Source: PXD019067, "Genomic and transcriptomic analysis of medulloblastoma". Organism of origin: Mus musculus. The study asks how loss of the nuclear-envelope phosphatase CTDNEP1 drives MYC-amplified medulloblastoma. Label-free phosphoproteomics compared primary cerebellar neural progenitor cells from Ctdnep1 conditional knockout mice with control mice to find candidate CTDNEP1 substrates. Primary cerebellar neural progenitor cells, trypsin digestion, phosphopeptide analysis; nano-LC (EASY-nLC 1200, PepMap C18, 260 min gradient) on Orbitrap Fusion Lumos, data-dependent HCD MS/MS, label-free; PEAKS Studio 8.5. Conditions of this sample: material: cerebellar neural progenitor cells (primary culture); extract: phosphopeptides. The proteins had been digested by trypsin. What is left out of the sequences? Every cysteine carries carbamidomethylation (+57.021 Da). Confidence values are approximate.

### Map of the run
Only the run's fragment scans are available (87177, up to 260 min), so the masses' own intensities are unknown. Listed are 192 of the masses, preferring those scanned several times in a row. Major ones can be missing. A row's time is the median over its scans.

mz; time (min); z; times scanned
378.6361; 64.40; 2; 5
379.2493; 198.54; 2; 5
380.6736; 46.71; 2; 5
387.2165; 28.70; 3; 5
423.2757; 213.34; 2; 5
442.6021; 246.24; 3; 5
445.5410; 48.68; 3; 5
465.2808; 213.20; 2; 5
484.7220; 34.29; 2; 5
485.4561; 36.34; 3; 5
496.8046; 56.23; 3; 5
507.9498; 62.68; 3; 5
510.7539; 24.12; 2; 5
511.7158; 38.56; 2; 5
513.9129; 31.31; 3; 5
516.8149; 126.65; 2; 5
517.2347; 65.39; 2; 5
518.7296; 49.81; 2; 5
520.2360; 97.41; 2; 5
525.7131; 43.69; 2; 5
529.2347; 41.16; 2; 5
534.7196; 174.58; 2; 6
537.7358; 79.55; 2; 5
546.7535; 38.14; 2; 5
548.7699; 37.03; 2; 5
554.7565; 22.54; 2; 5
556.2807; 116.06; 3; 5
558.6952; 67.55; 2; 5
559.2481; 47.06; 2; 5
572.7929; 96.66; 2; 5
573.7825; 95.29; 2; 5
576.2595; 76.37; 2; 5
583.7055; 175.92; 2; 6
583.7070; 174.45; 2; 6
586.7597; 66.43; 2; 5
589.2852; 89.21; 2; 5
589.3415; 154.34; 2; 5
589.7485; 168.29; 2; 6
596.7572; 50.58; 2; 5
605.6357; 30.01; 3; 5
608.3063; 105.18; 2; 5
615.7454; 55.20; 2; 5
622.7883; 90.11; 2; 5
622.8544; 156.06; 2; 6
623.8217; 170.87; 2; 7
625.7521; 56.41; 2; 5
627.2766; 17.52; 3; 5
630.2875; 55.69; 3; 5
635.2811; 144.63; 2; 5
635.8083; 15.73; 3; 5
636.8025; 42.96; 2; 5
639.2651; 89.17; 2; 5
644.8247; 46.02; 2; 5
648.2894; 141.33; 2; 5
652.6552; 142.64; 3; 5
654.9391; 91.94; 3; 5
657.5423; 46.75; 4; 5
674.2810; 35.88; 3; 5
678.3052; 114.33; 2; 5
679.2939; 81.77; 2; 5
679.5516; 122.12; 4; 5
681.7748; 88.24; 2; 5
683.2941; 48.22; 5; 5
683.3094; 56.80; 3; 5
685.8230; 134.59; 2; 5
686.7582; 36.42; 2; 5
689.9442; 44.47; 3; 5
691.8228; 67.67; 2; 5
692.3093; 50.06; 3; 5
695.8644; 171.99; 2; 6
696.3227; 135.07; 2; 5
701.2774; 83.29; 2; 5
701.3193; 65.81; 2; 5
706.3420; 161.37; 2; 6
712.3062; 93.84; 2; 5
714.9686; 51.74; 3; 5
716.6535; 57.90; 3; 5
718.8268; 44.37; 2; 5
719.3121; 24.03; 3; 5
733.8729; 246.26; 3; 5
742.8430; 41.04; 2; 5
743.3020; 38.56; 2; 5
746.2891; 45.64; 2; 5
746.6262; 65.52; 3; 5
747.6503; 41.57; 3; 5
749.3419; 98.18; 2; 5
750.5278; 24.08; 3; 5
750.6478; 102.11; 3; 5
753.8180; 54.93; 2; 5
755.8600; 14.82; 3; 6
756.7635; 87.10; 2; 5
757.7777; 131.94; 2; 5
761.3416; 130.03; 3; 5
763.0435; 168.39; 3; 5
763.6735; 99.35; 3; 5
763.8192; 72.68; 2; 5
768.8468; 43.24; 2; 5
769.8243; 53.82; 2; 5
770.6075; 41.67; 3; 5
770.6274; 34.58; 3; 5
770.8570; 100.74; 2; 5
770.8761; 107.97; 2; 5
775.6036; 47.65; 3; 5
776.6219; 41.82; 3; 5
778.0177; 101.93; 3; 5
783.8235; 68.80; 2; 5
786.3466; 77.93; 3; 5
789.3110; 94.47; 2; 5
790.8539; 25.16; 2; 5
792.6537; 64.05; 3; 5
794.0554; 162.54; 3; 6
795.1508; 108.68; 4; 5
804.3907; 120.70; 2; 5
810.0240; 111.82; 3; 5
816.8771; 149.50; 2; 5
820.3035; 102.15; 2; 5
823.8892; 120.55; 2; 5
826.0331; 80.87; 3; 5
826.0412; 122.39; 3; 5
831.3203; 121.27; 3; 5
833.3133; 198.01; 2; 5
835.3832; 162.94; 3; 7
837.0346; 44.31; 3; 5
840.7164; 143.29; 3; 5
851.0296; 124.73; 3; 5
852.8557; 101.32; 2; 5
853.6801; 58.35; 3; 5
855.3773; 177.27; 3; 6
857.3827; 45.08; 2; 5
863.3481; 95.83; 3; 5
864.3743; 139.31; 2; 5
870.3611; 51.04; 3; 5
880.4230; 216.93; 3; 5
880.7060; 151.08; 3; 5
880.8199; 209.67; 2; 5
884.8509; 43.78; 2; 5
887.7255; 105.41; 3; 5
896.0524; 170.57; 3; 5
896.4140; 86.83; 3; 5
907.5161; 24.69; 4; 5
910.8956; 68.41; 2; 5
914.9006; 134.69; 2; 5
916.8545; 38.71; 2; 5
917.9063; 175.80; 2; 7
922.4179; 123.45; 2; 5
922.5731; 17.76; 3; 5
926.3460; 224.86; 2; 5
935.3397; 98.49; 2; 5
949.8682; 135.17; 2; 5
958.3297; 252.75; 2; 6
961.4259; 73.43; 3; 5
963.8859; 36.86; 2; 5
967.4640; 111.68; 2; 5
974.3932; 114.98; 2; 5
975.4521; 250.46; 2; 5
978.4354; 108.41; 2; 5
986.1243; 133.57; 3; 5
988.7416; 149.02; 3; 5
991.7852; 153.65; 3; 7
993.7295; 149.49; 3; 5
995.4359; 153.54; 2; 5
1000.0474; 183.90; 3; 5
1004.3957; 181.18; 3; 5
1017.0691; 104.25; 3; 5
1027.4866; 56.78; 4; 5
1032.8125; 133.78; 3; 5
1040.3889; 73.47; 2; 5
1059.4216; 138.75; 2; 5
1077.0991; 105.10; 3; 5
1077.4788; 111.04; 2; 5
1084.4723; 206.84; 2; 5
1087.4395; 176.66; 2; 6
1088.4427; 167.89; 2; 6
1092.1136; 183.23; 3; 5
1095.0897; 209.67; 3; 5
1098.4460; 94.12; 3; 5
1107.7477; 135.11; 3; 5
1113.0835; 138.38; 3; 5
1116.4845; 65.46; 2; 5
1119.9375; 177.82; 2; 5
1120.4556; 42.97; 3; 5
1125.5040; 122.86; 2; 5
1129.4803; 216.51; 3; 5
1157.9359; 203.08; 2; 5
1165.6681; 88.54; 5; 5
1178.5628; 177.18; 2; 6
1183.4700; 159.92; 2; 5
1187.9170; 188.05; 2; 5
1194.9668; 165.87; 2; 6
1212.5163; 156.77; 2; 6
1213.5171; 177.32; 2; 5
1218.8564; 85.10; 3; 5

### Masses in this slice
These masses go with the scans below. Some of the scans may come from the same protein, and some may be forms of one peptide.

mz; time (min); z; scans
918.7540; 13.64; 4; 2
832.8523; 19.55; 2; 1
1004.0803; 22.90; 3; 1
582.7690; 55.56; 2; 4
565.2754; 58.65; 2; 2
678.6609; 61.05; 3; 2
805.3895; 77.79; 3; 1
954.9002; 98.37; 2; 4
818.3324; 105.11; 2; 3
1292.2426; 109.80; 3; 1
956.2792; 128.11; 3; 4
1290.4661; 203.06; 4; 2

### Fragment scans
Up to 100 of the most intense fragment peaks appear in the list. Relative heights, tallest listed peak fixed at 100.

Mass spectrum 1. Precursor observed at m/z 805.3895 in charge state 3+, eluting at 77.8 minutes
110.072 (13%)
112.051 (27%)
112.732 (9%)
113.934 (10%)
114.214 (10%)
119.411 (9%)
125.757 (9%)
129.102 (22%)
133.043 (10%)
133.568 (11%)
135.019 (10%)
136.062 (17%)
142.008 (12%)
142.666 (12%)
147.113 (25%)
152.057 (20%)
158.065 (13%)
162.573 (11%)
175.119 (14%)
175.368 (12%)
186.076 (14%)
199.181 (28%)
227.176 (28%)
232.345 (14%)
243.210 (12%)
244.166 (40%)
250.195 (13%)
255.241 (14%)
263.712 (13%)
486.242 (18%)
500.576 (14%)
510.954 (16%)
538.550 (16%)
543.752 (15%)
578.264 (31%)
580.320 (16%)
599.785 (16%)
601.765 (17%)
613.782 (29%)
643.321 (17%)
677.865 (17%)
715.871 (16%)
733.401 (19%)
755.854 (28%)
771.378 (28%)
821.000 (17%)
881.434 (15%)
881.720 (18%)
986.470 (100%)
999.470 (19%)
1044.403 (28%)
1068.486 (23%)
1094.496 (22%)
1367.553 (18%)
ID: IIVNSHS[+79.9663]PASSAAISQQDFHPK
Confidence: leaning
Alternative assignments: IIVNS[+79.9663]HSPASSAAISQQDFHPK (doubtful)
Assignments (top candidate): imm. H 110.072; y1-18 129.102; y1 147.113; a2 199.181; b2 227.176; y2 244.166; b10^2 543.752; b11-18^2 578.264; b12-18^2 613.782; y5 643.321; b7-98 733.401; y6 771.378; y7-18 881.434; y8 986.470; b9 999.470; b10-18 1068.486; y20^2 1094.496

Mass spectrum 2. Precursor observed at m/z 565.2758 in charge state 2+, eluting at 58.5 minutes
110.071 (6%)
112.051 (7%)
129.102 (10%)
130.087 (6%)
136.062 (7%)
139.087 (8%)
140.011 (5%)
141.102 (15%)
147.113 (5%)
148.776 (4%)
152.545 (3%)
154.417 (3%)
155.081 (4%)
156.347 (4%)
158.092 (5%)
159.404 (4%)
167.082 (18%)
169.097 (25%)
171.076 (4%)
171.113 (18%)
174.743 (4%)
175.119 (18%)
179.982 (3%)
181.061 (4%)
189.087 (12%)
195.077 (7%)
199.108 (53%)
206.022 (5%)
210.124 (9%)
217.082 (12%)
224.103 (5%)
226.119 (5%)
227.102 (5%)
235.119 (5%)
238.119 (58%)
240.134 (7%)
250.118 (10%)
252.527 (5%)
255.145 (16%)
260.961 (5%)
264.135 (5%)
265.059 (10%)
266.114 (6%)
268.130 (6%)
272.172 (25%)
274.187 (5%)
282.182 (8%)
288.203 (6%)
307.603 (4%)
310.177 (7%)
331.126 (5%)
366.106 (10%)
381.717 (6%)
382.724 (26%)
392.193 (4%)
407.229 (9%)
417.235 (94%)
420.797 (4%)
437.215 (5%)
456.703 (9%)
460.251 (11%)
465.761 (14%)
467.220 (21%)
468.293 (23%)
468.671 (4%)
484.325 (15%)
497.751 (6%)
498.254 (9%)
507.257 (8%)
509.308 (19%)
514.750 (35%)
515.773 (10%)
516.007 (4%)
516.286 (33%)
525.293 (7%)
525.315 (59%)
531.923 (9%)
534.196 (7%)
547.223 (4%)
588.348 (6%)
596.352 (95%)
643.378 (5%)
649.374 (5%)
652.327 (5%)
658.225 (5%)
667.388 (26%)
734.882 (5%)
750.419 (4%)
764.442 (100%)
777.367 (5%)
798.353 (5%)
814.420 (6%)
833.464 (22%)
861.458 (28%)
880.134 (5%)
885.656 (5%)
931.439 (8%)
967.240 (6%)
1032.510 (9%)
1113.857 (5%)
ID: TPS[+79.9663]PAAGPVPR
Confidence: confident
Alternative assignments: none in contention
Assignments: int. PA-28 141.102; int. GP 155.081; y1-17 158.092; int. PA 169.097; a2 171.113; y1 175.119; b2 199.108; int. AGP 226.119; int. PAA 240.134; y2-17 255.145; int. PS[+79.9663] 265.059; b3-98 268.130; y2 272.172; b3 366.106; y8^2 382.724; y9-98^2 417.235; y10-98^2 465.761; y4 468.293; b6-98 507.257; y10^2 514.750; prec-98^2 516.286; y5 525.315; b5 534.196; y6 596.352; y7 667.388; y8 764.442; y9-98 833.464; y9 931.439

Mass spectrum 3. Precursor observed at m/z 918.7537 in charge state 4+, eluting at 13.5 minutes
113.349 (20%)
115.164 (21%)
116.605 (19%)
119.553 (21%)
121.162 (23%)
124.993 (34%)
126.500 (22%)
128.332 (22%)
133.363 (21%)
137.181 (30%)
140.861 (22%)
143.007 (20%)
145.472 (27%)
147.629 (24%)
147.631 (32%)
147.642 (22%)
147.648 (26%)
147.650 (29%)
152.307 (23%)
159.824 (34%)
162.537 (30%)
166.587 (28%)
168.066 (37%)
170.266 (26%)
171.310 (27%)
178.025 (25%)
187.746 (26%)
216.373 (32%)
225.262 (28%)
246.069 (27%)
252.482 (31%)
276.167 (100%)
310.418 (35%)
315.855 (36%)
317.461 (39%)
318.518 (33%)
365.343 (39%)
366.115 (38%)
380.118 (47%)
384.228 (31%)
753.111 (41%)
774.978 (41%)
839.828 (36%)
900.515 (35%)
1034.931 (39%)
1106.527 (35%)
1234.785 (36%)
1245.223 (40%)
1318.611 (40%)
ID: none found

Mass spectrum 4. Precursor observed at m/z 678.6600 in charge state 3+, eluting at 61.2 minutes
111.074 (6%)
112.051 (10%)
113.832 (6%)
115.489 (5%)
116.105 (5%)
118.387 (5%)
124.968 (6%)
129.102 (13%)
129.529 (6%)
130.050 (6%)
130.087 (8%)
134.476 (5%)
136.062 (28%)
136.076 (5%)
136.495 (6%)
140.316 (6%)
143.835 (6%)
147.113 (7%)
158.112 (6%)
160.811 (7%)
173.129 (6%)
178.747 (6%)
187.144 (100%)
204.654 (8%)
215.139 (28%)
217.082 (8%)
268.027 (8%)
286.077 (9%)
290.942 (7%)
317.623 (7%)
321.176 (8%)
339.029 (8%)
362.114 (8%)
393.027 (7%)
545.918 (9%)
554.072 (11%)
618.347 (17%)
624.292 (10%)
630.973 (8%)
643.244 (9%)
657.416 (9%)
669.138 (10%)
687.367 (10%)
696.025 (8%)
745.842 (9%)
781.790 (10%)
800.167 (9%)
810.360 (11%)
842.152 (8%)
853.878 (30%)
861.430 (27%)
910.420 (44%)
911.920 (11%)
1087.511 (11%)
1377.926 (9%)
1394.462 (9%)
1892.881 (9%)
ID: TLLSETSSQSSKS[+79.9663]PSLSSK
Confidence: fairly confident
Alternative assignments: TLLSETSSQSS[+79.9663]KSPSLSSK (doubtful); TLLSETSSQS[+79.9663]SKSPSLSSK (doubtful)
Assignments (top candidate): y1-18 129.102; y1-17 130.087; y1 147.113; a2 187.144; b2 215.139; int. SE 217.082; y3 321.176; y6 618.347; y7-98 687.367; y14^2 745.842; y15^2 810.360; y16^2 853.878; y17-98^2 861.430; y17^2 910.420; y10 1087.511

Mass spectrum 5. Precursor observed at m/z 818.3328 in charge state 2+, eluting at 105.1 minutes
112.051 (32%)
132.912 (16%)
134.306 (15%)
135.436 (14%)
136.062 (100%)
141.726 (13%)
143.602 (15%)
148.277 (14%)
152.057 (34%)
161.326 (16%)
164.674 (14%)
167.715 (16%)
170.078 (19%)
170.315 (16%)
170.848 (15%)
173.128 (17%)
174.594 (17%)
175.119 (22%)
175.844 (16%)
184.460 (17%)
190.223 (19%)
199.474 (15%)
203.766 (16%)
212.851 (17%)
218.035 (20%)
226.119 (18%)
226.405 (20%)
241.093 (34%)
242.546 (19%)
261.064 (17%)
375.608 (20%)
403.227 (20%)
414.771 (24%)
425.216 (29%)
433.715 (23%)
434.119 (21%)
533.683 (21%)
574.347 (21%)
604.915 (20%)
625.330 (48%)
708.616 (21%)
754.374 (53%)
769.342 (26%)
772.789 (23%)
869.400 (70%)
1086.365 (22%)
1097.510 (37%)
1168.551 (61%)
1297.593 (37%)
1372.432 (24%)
ID: NGS[+79.9663]EADIDESLYSR
Confidence: confident
Alternative assignments: none in contention
Assignments: y1 175.119; b3-98 241.093; y3 425.216; y5 625.330; y6 754.374; prec-98^2 769.342; y7 869.400; y9 1097.510; y10 1168.551; y11 1297.593

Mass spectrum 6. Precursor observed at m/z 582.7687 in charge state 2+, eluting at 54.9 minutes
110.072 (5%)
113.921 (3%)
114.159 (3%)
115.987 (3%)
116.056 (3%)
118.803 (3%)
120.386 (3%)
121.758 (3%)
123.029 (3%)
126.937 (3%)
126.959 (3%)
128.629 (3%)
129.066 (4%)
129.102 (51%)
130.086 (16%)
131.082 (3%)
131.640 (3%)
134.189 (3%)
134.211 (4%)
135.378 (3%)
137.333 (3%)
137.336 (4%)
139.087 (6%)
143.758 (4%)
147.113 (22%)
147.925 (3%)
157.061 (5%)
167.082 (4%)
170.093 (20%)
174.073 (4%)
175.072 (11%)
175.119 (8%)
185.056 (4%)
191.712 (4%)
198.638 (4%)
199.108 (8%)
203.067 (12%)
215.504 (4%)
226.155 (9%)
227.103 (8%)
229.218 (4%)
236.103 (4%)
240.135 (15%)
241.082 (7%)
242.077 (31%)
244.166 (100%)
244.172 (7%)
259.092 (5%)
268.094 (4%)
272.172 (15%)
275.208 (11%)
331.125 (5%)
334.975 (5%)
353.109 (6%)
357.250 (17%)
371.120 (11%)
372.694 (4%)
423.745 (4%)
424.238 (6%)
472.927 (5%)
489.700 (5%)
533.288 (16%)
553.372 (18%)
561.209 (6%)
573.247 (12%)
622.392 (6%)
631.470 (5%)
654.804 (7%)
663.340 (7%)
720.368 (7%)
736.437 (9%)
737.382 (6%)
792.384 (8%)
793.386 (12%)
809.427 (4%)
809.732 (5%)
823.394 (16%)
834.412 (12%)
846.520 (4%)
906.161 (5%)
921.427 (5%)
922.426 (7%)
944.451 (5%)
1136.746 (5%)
ID: SDQNS[+79.9663]PVLPK
Confidence: confident
Alternative assignments: none in contention
Assignments: y1-18 129.102; y1-17 130.086; y1 147.113; a2 175.072; b2-18 185.056; b2 203.067; y2-18 226.155; y2 244.166; b3 331.125; y3 357.250; y5 553.372; y6-98 622.392; y6 720.368; y7-98 736.437; b8-98 823.394; y7 834.412

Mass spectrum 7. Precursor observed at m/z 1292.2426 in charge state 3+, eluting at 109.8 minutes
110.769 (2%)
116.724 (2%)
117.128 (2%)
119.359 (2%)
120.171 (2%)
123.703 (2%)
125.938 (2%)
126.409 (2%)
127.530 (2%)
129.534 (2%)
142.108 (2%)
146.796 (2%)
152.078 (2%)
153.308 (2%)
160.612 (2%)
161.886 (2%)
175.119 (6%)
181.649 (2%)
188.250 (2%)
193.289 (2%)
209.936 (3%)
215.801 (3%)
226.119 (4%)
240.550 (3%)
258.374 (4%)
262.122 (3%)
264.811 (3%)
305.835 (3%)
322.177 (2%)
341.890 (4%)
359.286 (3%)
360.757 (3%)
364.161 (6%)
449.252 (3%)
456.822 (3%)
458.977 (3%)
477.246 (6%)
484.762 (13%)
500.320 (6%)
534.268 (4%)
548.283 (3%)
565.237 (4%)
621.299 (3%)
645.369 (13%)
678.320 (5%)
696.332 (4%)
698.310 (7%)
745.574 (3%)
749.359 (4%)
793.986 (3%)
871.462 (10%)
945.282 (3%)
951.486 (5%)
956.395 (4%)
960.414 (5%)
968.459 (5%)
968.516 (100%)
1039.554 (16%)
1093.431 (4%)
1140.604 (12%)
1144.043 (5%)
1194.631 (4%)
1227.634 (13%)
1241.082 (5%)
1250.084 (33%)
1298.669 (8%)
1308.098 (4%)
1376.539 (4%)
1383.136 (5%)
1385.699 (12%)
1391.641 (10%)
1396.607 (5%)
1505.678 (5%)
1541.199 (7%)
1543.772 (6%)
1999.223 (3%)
ID: GSGSS[+79.9663]PQLANNPADPDREAEEESASASTAPPEGTQLAR
Confidence: leaning
Alternative assignments: GSGS[+79.9663]SPQLANNPADPDREAEEESASASTAPPEGTQLAR (doubtful); GS[+79.9663]GSSPQLANNPADPDREAEEESASASTAPPEGTQLAR (doubtful)
Assignments (top candidate): y1 175.119; int. PQ 226.119; y9^2 484.762; y6 645.369; b8-98 696.332; int. PDREAE 698.310; y8 871.462; y9-17 951.486; y9 968.516; y10 1039.554; b11 1093.431; y11 1140.604; y22^2 1144.043; y12 1227.634; y24-18^2 1241.082; y24^2 1250.084; y13 1298.669; b14 1376.539; y27-17^2 1383.136; y14 1385.699; y27^2 1391.641; y29^2 1505.678; y30^2 1541.199; y16 1543.772

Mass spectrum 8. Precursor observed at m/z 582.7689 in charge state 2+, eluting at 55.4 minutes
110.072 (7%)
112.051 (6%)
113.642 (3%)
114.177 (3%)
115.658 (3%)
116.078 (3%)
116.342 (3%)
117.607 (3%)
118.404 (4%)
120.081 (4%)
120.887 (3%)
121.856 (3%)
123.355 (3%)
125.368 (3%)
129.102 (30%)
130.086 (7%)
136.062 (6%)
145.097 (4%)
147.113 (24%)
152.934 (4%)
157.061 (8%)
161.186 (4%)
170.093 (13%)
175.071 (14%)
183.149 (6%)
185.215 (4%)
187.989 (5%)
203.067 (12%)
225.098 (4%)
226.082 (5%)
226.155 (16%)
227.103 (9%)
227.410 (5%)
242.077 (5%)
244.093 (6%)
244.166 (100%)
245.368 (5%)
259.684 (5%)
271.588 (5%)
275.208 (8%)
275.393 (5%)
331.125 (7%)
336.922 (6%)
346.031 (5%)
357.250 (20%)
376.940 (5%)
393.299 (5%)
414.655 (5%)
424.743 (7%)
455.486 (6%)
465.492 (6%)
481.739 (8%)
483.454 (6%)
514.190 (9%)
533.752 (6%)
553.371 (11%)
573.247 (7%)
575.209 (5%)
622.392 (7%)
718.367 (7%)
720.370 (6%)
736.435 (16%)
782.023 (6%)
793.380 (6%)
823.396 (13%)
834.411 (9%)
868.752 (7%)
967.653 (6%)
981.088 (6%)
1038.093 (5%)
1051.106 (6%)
The same precursor as scan 6. Recurring here: scan 6's b2, b3, y1, y2, y3, y5, y6 and y7.
ID: SDQNS[+79.9663]PVLPK
Confidence: confident
Alternative assignments: none in contention
Assignments: y1-18 129.102; y1-17 130.086; y1 147.113; a2 175.071; b2 203.067; y2-18 226.155; int. DQ 244.093; y2 244.166; b3 331.125; y3 357.250; y8^2 481.739; b5-98 514.190; y5 553.371; y6-98 622.392; y6 720.370; y7-98 736.435; b8-98 823.396; y7 834.411

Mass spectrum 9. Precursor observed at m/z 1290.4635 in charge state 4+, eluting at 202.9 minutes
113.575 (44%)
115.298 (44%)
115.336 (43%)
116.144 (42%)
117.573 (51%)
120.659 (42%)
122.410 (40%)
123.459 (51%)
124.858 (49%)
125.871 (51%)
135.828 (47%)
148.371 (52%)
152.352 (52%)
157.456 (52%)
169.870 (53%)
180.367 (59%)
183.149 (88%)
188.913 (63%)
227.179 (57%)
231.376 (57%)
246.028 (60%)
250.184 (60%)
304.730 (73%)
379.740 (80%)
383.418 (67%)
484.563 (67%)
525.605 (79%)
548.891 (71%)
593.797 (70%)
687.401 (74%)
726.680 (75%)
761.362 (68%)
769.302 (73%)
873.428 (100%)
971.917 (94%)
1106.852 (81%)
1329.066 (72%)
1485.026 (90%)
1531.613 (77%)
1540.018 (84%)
ID: no peptide assigned

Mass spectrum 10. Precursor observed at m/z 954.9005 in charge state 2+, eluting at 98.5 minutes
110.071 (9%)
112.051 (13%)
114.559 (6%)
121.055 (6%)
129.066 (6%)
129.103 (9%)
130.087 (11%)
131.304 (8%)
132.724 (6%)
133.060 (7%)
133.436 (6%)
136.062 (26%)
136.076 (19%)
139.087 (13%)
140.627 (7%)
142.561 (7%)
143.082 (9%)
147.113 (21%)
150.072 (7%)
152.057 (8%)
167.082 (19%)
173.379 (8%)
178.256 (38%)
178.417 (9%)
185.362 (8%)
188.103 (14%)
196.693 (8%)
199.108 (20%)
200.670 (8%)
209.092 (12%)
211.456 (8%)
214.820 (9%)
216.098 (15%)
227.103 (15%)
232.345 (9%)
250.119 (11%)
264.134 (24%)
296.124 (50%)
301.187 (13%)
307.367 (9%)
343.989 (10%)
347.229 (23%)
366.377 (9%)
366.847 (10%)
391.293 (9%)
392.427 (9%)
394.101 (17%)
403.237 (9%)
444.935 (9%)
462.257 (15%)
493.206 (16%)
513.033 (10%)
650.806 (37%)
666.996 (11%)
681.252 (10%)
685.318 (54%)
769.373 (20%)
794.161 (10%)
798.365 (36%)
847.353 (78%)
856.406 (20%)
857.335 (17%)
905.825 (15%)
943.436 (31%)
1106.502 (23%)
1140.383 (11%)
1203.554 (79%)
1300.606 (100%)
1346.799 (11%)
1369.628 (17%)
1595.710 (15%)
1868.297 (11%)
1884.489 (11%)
ID: NTPES[+79.9663]PPYSSGSYDSIK
Confidence: confident
Alternative assignments: none in contention
Assignments: y1-18 129.103; y1-17 130.087; imm. Y 136.076; y1 147.113; a2 188.103; int. TP 199.108; int. PE-18 209.092; b2 216.098; int. PE 227.103; b3-17 296.124; y3 347.229; int. PES[+79.9663] 394.101; y4 462.257; y12^2 650.806; y13-98^2 685.318; y7 769.373; y15-98^2 798.365; y15^2 847.353; y8 856.406; y9 943.436; y10 1106.502; y11 1203.554; y12 1300.606; y13-98 1369.628; y15-98 1595.710

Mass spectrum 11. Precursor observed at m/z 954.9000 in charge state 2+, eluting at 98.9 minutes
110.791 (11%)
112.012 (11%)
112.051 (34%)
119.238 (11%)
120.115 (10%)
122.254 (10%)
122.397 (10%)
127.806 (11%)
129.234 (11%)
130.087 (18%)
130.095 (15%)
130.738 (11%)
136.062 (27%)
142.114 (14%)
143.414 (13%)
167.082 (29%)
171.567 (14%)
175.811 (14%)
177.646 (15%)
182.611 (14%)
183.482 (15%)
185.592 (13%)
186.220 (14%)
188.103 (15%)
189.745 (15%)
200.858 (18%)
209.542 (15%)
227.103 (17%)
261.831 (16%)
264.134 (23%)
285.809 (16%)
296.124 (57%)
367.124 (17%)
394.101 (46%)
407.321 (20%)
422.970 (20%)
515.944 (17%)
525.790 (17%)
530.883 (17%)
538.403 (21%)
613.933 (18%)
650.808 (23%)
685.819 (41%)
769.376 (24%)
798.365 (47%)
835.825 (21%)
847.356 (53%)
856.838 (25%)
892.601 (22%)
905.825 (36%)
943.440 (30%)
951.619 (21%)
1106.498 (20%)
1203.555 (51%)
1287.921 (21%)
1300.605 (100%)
Same precursor as scan 10 and at about the same time. Recurring here: that scan's y7, y9, y10, y11, y12, y12^2 and y15^2.
ID: NTPES[+79.9663]PPYSSGSYDSIK
Confidence: fairly confident
Alternative assignments: none in contention
Assignments: y1-17 130.087; a2 188.103; b3-17 296.124; int. PES[+79.9663] 394.101; y12^2 650.808; y7 769.376; y15-98^2 798.365; y15^2 847.356; y9 943.440; y10 1106.498; y11 1203.555; y12 1300.605

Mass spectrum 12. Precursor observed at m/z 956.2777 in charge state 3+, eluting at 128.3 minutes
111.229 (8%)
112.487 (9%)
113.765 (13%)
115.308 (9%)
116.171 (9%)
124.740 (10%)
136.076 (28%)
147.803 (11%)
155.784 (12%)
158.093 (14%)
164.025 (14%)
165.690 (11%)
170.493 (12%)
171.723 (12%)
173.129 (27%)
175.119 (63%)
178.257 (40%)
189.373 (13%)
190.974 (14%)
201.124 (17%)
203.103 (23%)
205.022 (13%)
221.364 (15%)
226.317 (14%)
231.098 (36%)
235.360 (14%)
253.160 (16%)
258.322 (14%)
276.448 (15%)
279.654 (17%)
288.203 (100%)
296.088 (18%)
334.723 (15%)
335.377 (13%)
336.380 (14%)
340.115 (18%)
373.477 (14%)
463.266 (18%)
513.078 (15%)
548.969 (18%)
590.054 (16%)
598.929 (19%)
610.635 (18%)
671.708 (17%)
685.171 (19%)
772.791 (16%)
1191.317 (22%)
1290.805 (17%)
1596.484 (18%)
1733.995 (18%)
ID: unknown

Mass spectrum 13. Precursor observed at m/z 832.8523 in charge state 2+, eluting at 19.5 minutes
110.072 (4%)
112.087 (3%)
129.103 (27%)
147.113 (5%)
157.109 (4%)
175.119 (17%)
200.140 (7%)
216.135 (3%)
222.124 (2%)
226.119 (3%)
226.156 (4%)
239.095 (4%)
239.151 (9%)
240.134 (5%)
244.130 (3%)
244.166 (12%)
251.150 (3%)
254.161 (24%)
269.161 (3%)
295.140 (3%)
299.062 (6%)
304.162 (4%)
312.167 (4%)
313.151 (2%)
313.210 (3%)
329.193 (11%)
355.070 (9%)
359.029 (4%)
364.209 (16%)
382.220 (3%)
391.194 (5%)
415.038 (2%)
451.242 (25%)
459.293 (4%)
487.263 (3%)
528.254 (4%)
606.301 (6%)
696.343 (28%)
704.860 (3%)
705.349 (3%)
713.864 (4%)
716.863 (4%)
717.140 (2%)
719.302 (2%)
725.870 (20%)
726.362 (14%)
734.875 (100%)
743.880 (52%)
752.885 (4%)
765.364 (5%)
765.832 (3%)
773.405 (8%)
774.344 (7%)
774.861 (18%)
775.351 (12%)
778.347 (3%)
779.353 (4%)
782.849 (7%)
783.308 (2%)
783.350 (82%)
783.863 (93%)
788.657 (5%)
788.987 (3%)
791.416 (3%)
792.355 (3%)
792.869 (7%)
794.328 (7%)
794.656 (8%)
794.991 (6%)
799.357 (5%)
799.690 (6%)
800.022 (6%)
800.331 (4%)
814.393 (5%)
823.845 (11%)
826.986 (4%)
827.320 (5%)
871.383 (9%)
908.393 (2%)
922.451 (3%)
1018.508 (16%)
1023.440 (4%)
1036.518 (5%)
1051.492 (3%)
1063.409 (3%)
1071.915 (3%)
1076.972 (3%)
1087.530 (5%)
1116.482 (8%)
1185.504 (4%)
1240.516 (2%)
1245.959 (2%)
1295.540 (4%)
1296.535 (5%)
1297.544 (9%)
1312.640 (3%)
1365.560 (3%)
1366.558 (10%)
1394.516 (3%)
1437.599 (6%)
ID: RPQS[+79.9663]PGVS[+79.9663]PAHSER
Confidence: confident
Alternative assignments: none in contention
Assignments: imm. H 110.072; imm. R-17 112.087; y1-18 157.109; y1 175.119; b2 254.161; y2 304.162; b3-18 364.209; b3 382.220; y3 391.194; b4-98 451.242; y4 528.254; y6 696.343; y7-98 765.364; prec-98^2 783.863; prec-18^2 823.845; b8-98 871.383; y10-98 1018.508; y10 1116.482; y11-98 1185.504; y12-17 1394.516

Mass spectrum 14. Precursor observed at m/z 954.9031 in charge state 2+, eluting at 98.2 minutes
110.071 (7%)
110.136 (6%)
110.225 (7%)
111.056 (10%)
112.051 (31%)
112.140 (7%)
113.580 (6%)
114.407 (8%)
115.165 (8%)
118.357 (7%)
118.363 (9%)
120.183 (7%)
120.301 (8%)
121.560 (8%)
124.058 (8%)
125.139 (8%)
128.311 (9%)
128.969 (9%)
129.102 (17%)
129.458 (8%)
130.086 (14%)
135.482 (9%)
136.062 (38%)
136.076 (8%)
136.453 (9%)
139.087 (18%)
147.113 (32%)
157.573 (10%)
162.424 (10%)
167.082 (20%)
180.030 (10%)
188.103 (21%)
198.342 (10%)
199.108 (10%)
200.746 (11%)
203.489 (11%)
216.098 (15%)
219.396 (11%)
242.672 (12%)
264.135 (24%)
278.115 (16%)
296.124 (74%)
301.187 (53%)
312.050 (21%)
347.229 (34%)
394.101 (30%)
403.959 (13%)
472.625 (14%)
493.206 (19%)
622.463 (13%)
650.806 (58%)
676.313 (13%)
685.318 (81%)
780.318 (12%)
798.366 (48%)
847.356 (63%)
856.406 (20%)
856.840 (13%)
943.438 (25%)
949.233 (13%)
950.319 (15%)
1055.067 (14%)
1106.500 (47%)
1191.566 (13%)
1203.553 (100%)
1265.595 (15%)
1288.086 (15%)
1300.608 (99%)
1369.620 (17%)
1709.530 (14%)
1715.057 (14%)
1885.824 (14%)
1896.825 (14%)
Same precursor as scan 10 and at about the same time. The peaks in common include scan 10's y3, y8, y9, y10, y11, y12, y12^2 and y15^2.
ID: NTPES[+79.9663]PPYSSGSYDSIK
Confidence: confident
Alternative assignments: none in contention
Assignments: y1-18 129.102; y1-17 130.086; imm. Y 136.076; y1 147.113; a2 188.103; int. TP 199.108; b2 216.098; b3-17 296.124; y3 347.229; int. PES[+79.9663] 394.101; y12^2 650.806; y13-98^2 685.318; y15-98^2 798.366; y15^2 847.356; y8 856.406; y9 943.438; y10 1106.500; y11 1203.553; y12 1300.608; y13-98 1369.620

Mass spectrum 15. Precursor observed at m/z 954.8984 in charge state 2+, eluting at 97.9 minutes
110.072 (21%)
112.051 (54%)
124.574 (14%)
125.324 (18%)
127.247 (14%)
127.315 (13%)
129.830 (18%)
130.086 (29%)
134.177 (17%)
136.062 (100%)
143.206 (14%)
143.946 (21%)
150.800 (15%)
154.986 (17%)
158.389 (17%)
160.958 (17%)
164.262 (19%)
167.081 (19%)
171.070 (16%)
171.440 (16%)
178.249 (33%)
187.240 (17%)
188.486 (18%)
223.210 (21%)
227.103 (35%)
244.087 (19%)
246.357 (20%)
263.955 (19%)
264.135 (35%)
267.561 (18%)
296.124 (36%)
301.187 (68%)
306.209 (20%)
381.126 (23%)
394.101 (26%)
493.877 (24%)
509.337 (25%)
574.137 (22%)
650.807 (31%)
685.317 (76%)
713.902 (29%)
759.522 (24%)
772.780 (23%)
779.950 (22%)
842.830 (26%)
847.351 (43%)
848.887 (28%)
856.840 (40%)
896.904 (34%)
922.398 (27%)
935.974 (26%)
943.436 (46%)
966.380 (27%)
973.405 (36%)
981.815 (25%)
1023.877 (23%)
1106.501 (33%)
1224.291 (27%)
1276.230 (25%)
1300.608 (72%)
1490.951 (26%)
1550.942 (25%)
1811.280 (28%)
Same precursor as scan 11. Shared peaks include scan 11's y9, y10, y12, y12^2 and y15^2.
ID: NTPES[+79.9663]PPYSSGSYDSIK
Confidence: fairly confident
Alternative assignments: none in contention
Assignments: y1-17 130.086; b3-17 296.124; int. PES[+79.9663] 394.101; y12^2 650.807; y13-98^2 685.317; y15^2 847.351; y16-98^2 848.887; y9 943.436; y10 1106.501; y12 1300.608

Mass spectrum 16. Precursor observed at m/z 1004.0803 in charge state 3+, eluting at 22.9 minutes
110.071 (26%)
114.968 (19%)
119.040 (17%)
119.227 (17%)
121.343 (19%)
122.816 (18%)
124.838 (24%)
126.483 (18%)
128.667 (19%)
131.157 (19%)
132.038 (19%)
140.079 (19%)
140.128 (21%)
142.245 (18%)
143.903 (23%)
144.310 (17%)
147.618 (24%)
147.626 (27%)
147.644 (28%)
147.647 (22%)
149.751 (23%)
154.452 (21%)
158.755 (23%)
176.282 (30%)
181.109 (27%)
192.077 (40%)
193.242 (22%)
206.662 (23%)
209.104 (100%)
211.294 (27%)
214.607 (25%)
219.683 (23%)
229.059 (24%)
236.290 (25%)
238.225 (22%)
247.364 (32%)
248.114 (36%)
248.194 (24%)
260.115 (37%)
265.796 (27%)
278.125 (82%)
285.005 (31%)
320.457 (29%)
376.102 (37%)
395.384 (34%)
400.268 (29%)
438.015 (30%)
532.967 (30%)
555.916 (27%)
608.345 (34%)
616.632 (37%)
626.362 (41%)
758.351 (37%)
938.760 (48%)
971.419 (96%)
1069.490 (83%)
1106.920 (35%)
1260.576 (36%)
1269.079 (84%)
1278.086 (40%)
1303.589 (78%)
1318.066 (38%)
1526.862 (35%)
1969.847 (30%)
ID: AHS[+79.9663]PSSQPSETEQENDREQS[+79.9663]PEKPR
Confidence: tentative
Alternative assignments: AHS[+79.9663]PSSQPS[+79.9663]ETEQENDREQSPEKPR (doubtful); AHS[+79.9663]PSSQPSET[+79.9663]EQENDREQSPEKPR (doubtful)
Assignments (top candidate): imm. H 110.071; a2 181.109; b2 209.104; b3-98 278.125; b3 376.102; y3 400.268; y5 626.362; prec-98^3 971.419; y18-98^2 1069.490; y22-98^2 1269.079; y10-18 1303.589; y22^2 1318.066

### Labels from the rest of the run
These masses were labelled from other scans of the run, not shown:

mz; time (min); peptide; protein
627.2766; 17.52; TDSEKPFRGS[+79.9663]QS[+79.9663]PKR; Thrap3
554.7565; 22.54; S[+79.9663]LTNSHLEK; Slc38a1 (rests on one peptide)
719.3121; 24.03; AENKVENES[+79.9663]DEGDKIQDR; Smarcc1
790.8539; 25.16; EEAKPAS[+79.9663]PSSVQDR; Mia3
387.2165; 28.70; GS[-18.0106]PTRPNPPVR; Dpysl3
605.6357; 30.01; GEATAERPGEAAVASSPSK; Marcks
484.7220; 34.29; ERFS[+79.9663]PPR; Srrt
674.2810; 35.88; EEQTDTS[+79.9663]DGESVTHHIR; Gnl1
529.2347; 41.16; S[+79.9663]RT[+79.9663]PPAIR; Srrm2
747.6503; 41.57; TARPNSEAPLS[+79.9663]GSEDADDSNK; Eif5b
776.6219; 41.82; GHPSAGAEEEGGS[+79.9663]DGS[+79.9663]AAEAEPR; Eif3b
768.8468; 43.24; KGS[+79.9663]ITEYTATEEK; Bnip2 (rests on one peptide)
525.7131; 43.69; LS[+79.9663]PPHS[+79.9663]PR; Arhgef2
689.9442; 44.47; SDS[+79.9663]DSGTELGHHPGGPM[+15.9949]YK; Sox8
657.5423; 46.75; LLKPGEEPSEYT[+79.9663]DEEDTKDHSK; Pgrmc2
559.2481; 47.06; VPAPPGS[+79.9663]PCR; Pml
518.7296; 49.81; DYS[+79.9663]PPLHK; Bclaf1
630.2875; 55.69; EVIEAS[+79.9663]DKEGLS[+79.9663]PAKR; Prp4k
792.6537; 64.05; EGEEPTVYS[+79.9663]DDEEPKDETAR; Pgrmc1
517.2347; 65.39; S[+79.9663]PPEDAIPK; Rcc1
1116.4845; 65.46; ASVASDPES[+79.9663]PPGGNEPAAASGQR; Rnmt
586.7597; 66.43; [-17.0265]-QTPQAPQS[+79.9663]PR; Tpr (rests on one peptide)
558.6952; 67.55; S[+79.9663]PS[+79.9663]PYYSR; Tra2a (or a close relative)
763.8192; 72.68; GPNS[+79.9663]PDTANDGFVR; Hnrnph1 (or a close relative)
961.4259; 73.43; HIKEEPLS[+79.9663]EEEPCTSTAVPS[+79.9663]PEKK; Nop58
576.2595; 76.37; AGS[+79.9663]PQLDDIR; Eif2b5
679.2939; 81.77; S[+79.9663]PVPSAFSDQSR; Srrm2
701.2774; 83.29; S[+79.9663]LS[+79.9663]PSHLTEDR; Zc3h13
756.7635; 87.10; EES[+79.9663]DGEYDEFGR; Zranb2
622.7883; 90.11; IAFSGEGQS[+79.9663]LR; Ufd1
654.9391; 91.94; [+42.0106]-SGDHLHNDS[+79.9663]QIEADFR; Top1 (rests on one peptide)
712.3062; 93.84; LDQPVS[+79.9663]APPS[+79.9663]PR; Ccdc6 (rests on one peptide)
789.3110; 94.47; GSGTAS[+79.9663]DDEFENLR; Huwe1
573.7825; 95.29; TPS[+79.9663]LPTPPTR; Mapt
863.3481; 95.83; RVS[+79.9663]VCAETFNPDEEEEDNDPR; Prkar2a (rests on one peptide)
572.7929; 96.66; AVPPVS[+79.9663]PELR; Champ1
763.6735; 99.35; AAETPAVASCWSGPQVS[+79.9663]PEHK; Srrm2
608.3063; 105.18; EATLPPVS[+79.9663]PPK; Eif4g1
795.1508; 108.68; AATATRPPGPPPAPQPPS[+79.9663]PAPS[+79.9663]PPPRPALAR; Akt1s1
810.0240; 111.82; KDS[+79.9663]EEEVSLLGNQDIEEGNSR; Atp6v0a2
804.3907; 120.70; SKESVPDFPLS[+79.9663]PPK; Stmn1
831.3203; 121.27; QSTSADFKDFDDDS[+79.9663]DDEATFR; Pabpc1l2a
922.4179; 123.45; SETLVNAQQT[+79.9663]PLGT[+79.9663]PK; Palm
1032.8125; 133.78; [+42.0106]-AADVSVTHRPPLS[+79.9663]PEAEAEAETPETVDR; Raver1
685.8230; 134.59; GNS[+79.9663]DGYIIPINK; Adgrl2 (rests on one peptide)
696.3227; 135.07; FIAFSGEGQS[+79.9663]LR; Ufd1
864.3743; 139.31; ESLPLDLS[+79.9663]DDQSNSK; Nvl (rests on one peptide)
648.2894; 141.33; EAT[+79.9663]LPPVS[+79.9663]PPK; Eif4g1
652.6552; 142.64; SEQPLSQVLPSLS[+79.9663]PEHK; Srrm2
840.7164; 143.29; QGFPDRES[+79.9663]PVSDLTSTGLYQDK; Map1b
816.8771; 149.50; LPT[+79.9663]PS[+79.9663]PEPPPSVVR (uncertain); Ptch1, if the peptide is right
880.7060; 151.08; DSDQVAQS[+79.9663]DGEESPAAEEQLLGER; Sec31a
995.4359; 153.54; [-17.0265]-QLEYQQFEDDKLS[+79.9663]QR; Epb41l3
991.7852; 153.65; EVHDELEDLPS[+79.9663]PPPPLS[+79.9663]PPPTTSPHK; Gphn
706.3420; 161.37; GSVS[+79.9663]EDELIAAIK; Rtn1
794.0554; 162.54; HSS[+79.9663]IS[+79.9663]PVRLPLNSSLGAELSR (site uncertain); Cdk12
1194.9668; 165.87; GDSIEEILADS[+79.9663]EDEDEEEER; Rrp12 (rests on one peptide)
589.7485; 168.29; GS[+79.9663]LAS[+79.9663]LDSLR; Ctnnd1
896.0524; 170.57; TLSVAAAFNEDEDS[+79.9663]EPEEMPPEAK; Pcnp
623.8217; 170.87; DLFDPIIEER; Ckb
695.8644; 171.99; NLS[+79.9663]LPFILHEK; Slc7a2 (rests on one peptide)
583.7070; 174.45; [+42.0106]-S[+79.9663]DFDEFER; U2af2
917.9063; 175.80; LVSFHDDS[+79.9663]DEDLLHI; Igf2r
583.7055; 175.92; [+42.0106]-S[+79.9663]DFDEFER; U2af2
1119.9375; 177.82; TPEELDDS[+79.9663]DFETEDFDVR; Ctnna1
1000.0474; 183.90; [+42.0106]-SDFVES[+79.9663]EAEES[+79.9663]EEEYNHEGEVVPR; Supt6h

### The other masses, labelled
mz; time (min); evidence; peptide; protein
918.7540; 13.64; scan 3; unknown; -
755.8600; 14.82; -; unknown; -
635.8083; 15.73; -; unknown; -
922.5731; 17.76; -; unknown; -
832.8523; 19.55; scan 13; RPQS[+79.9663]PGVS[+79.9663]PAHSER; Spen
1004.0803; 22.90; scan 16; AHS[+79.9663]PSSQPSETEQENDREQS[+79.9663]PEKPR (only a guess); Spen, if the peptide is right
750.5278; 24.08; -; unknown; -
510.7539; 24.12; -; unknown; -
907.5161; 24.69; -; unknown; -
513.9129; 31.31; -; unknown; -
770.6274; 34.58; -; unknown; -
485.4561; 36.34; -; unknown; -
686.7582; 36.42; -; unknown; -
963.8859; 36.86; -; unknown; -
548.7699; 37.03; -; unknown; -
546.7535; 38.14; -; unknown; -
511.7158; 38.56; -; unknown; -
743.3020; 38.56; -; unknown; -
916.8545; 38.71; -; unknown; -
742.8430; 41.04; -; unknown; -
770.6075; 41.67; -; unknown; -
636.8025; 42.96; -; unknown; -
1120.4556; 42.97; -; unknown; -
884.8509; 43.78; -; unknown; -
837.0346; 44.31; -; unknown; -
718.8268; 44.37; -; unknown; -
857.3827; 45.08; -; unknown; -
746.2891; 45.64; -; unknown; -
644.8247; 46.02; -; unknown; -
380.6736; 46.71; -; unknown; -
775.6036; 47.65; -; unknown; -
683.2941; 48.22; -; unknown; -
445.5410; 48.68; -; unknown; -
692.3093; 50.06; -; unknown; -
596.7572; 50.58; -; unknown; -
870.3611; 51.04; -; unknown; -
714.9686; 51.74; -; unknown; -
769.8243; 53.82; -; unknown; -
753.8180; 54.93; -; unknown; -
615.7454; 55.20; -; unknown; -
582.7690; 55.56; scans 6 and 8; SDQNS[+79.9663]PVLPK; Usp24
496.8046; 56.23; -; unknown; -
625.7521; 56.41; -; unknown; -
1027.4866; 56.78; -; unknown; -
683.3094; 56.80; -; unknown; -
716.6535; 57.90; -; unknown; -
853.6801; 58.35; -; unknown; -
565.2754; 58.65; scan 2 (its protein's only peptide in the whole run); TPS[+79.9663]PAAGPVPR; Plcl2 (rests on one peptide)
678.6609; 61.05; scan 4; TLLSETSSQSSKS[+79.9663]PSLSSK (site uncertain); Usp24
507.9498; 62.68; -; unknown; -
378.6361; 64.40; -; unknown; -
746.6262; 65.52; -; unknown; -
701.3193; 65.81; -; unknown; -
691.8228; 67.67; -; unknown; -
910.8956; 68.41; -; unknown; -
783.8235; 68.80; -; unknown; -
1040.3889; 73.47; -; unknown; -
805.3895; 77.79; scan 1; IIVNSHS[+79.9663]PASSAAISQQDFHPK (site uncertain); Usp24
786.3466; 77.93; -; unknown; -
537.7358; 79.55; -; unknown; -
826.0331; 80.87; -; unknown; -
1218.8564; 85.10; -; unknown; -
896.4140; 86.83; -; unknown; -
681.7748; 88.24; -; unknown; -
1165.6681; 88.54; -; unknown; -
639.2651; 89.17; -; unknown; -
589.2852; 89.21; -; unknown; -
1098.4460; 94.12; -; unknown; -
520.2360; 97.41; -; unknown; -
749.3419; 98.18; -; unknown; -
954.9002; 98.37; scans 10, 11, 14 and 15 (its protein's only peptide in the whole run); NTPES[+79.9663]PPYSSGSYDSIK; Nol4l (rests on one peptide)
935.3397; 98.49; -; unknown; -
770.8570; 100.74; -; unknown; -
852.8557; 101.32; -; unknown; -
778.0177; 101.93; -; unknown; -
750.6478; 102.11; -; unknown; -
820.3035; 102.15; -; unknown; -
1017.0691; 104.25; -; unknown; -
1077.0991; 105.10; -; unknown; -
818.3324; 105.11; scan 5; NGS[+79.9663]EADIDESLYSR; Uba1
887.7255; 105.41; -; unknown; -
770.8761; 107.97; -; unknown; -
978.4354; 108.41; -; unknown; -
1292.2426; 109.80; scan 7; GSGSS[+79.9663]PQLANNPADPDREAEEESASASTAPPEGTQLAR (site uncertain); Spen
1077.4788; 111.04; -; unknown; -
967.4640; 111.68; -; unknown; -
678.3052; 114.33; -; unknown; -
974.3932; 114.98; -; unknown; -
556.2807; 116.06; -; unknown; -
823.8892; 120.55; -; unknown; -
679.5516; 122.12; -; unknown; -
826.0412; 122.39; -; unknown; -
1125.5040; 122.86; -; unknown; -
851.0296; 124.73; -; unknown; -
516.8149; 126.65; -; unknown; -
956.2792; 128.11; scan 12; unknown; -
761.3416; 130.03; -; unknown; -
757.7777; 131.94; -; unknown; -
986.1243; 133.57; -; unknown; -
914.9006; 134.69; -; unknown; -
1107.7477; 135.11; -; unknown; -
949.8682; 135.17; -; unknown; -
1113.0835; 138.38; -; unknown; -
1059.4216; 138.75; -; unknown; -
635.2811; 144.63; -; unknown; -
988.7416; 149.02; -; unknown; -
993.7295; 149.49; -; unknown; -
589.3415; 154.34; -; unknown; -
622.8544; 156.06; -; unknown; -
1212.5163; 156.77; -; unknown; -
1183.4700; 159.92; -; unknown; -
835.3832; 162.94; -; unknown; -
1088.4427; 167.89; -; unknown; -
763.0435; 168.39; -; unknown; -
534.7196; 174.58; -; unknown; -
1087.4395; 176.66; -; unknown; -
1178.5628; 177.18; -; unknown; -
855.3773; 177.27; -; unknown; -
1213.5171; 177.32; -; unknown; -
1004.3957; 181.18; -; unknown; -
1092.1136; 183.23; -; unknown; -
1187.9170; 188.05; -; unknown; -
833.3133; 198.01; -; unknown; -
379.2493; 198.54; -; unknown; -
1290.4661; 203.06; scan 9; unknown; -
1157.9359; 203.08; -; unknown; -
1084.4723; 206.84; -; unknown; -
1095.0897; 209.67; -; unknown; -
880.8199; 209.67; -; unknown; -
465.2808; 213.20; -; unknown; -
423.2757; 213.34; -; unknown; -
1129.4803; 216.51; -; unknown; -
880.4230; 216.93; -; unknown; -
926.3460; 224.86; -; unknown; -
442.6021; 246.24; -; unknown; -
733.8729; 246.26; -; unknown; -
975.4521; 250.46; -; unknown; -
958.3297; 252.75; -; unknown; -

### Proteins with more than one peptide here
- Scans 1, 4, 6 and 8: 3 peptides of Ubiquitin carboxyl-terminal hydrolase 24 (Usp24, B1AY13). These scans cover residues 1126-1144, 1603-1624 and 2040-2049 of its 2617 residues.
- Scans 7 and 13: 2 peptides of Msx2-interacting protein (Spen, Q62504). These scans cover residues 755-768 and 2138-2175 of its 3644 residues. Scan 16 may belong here too.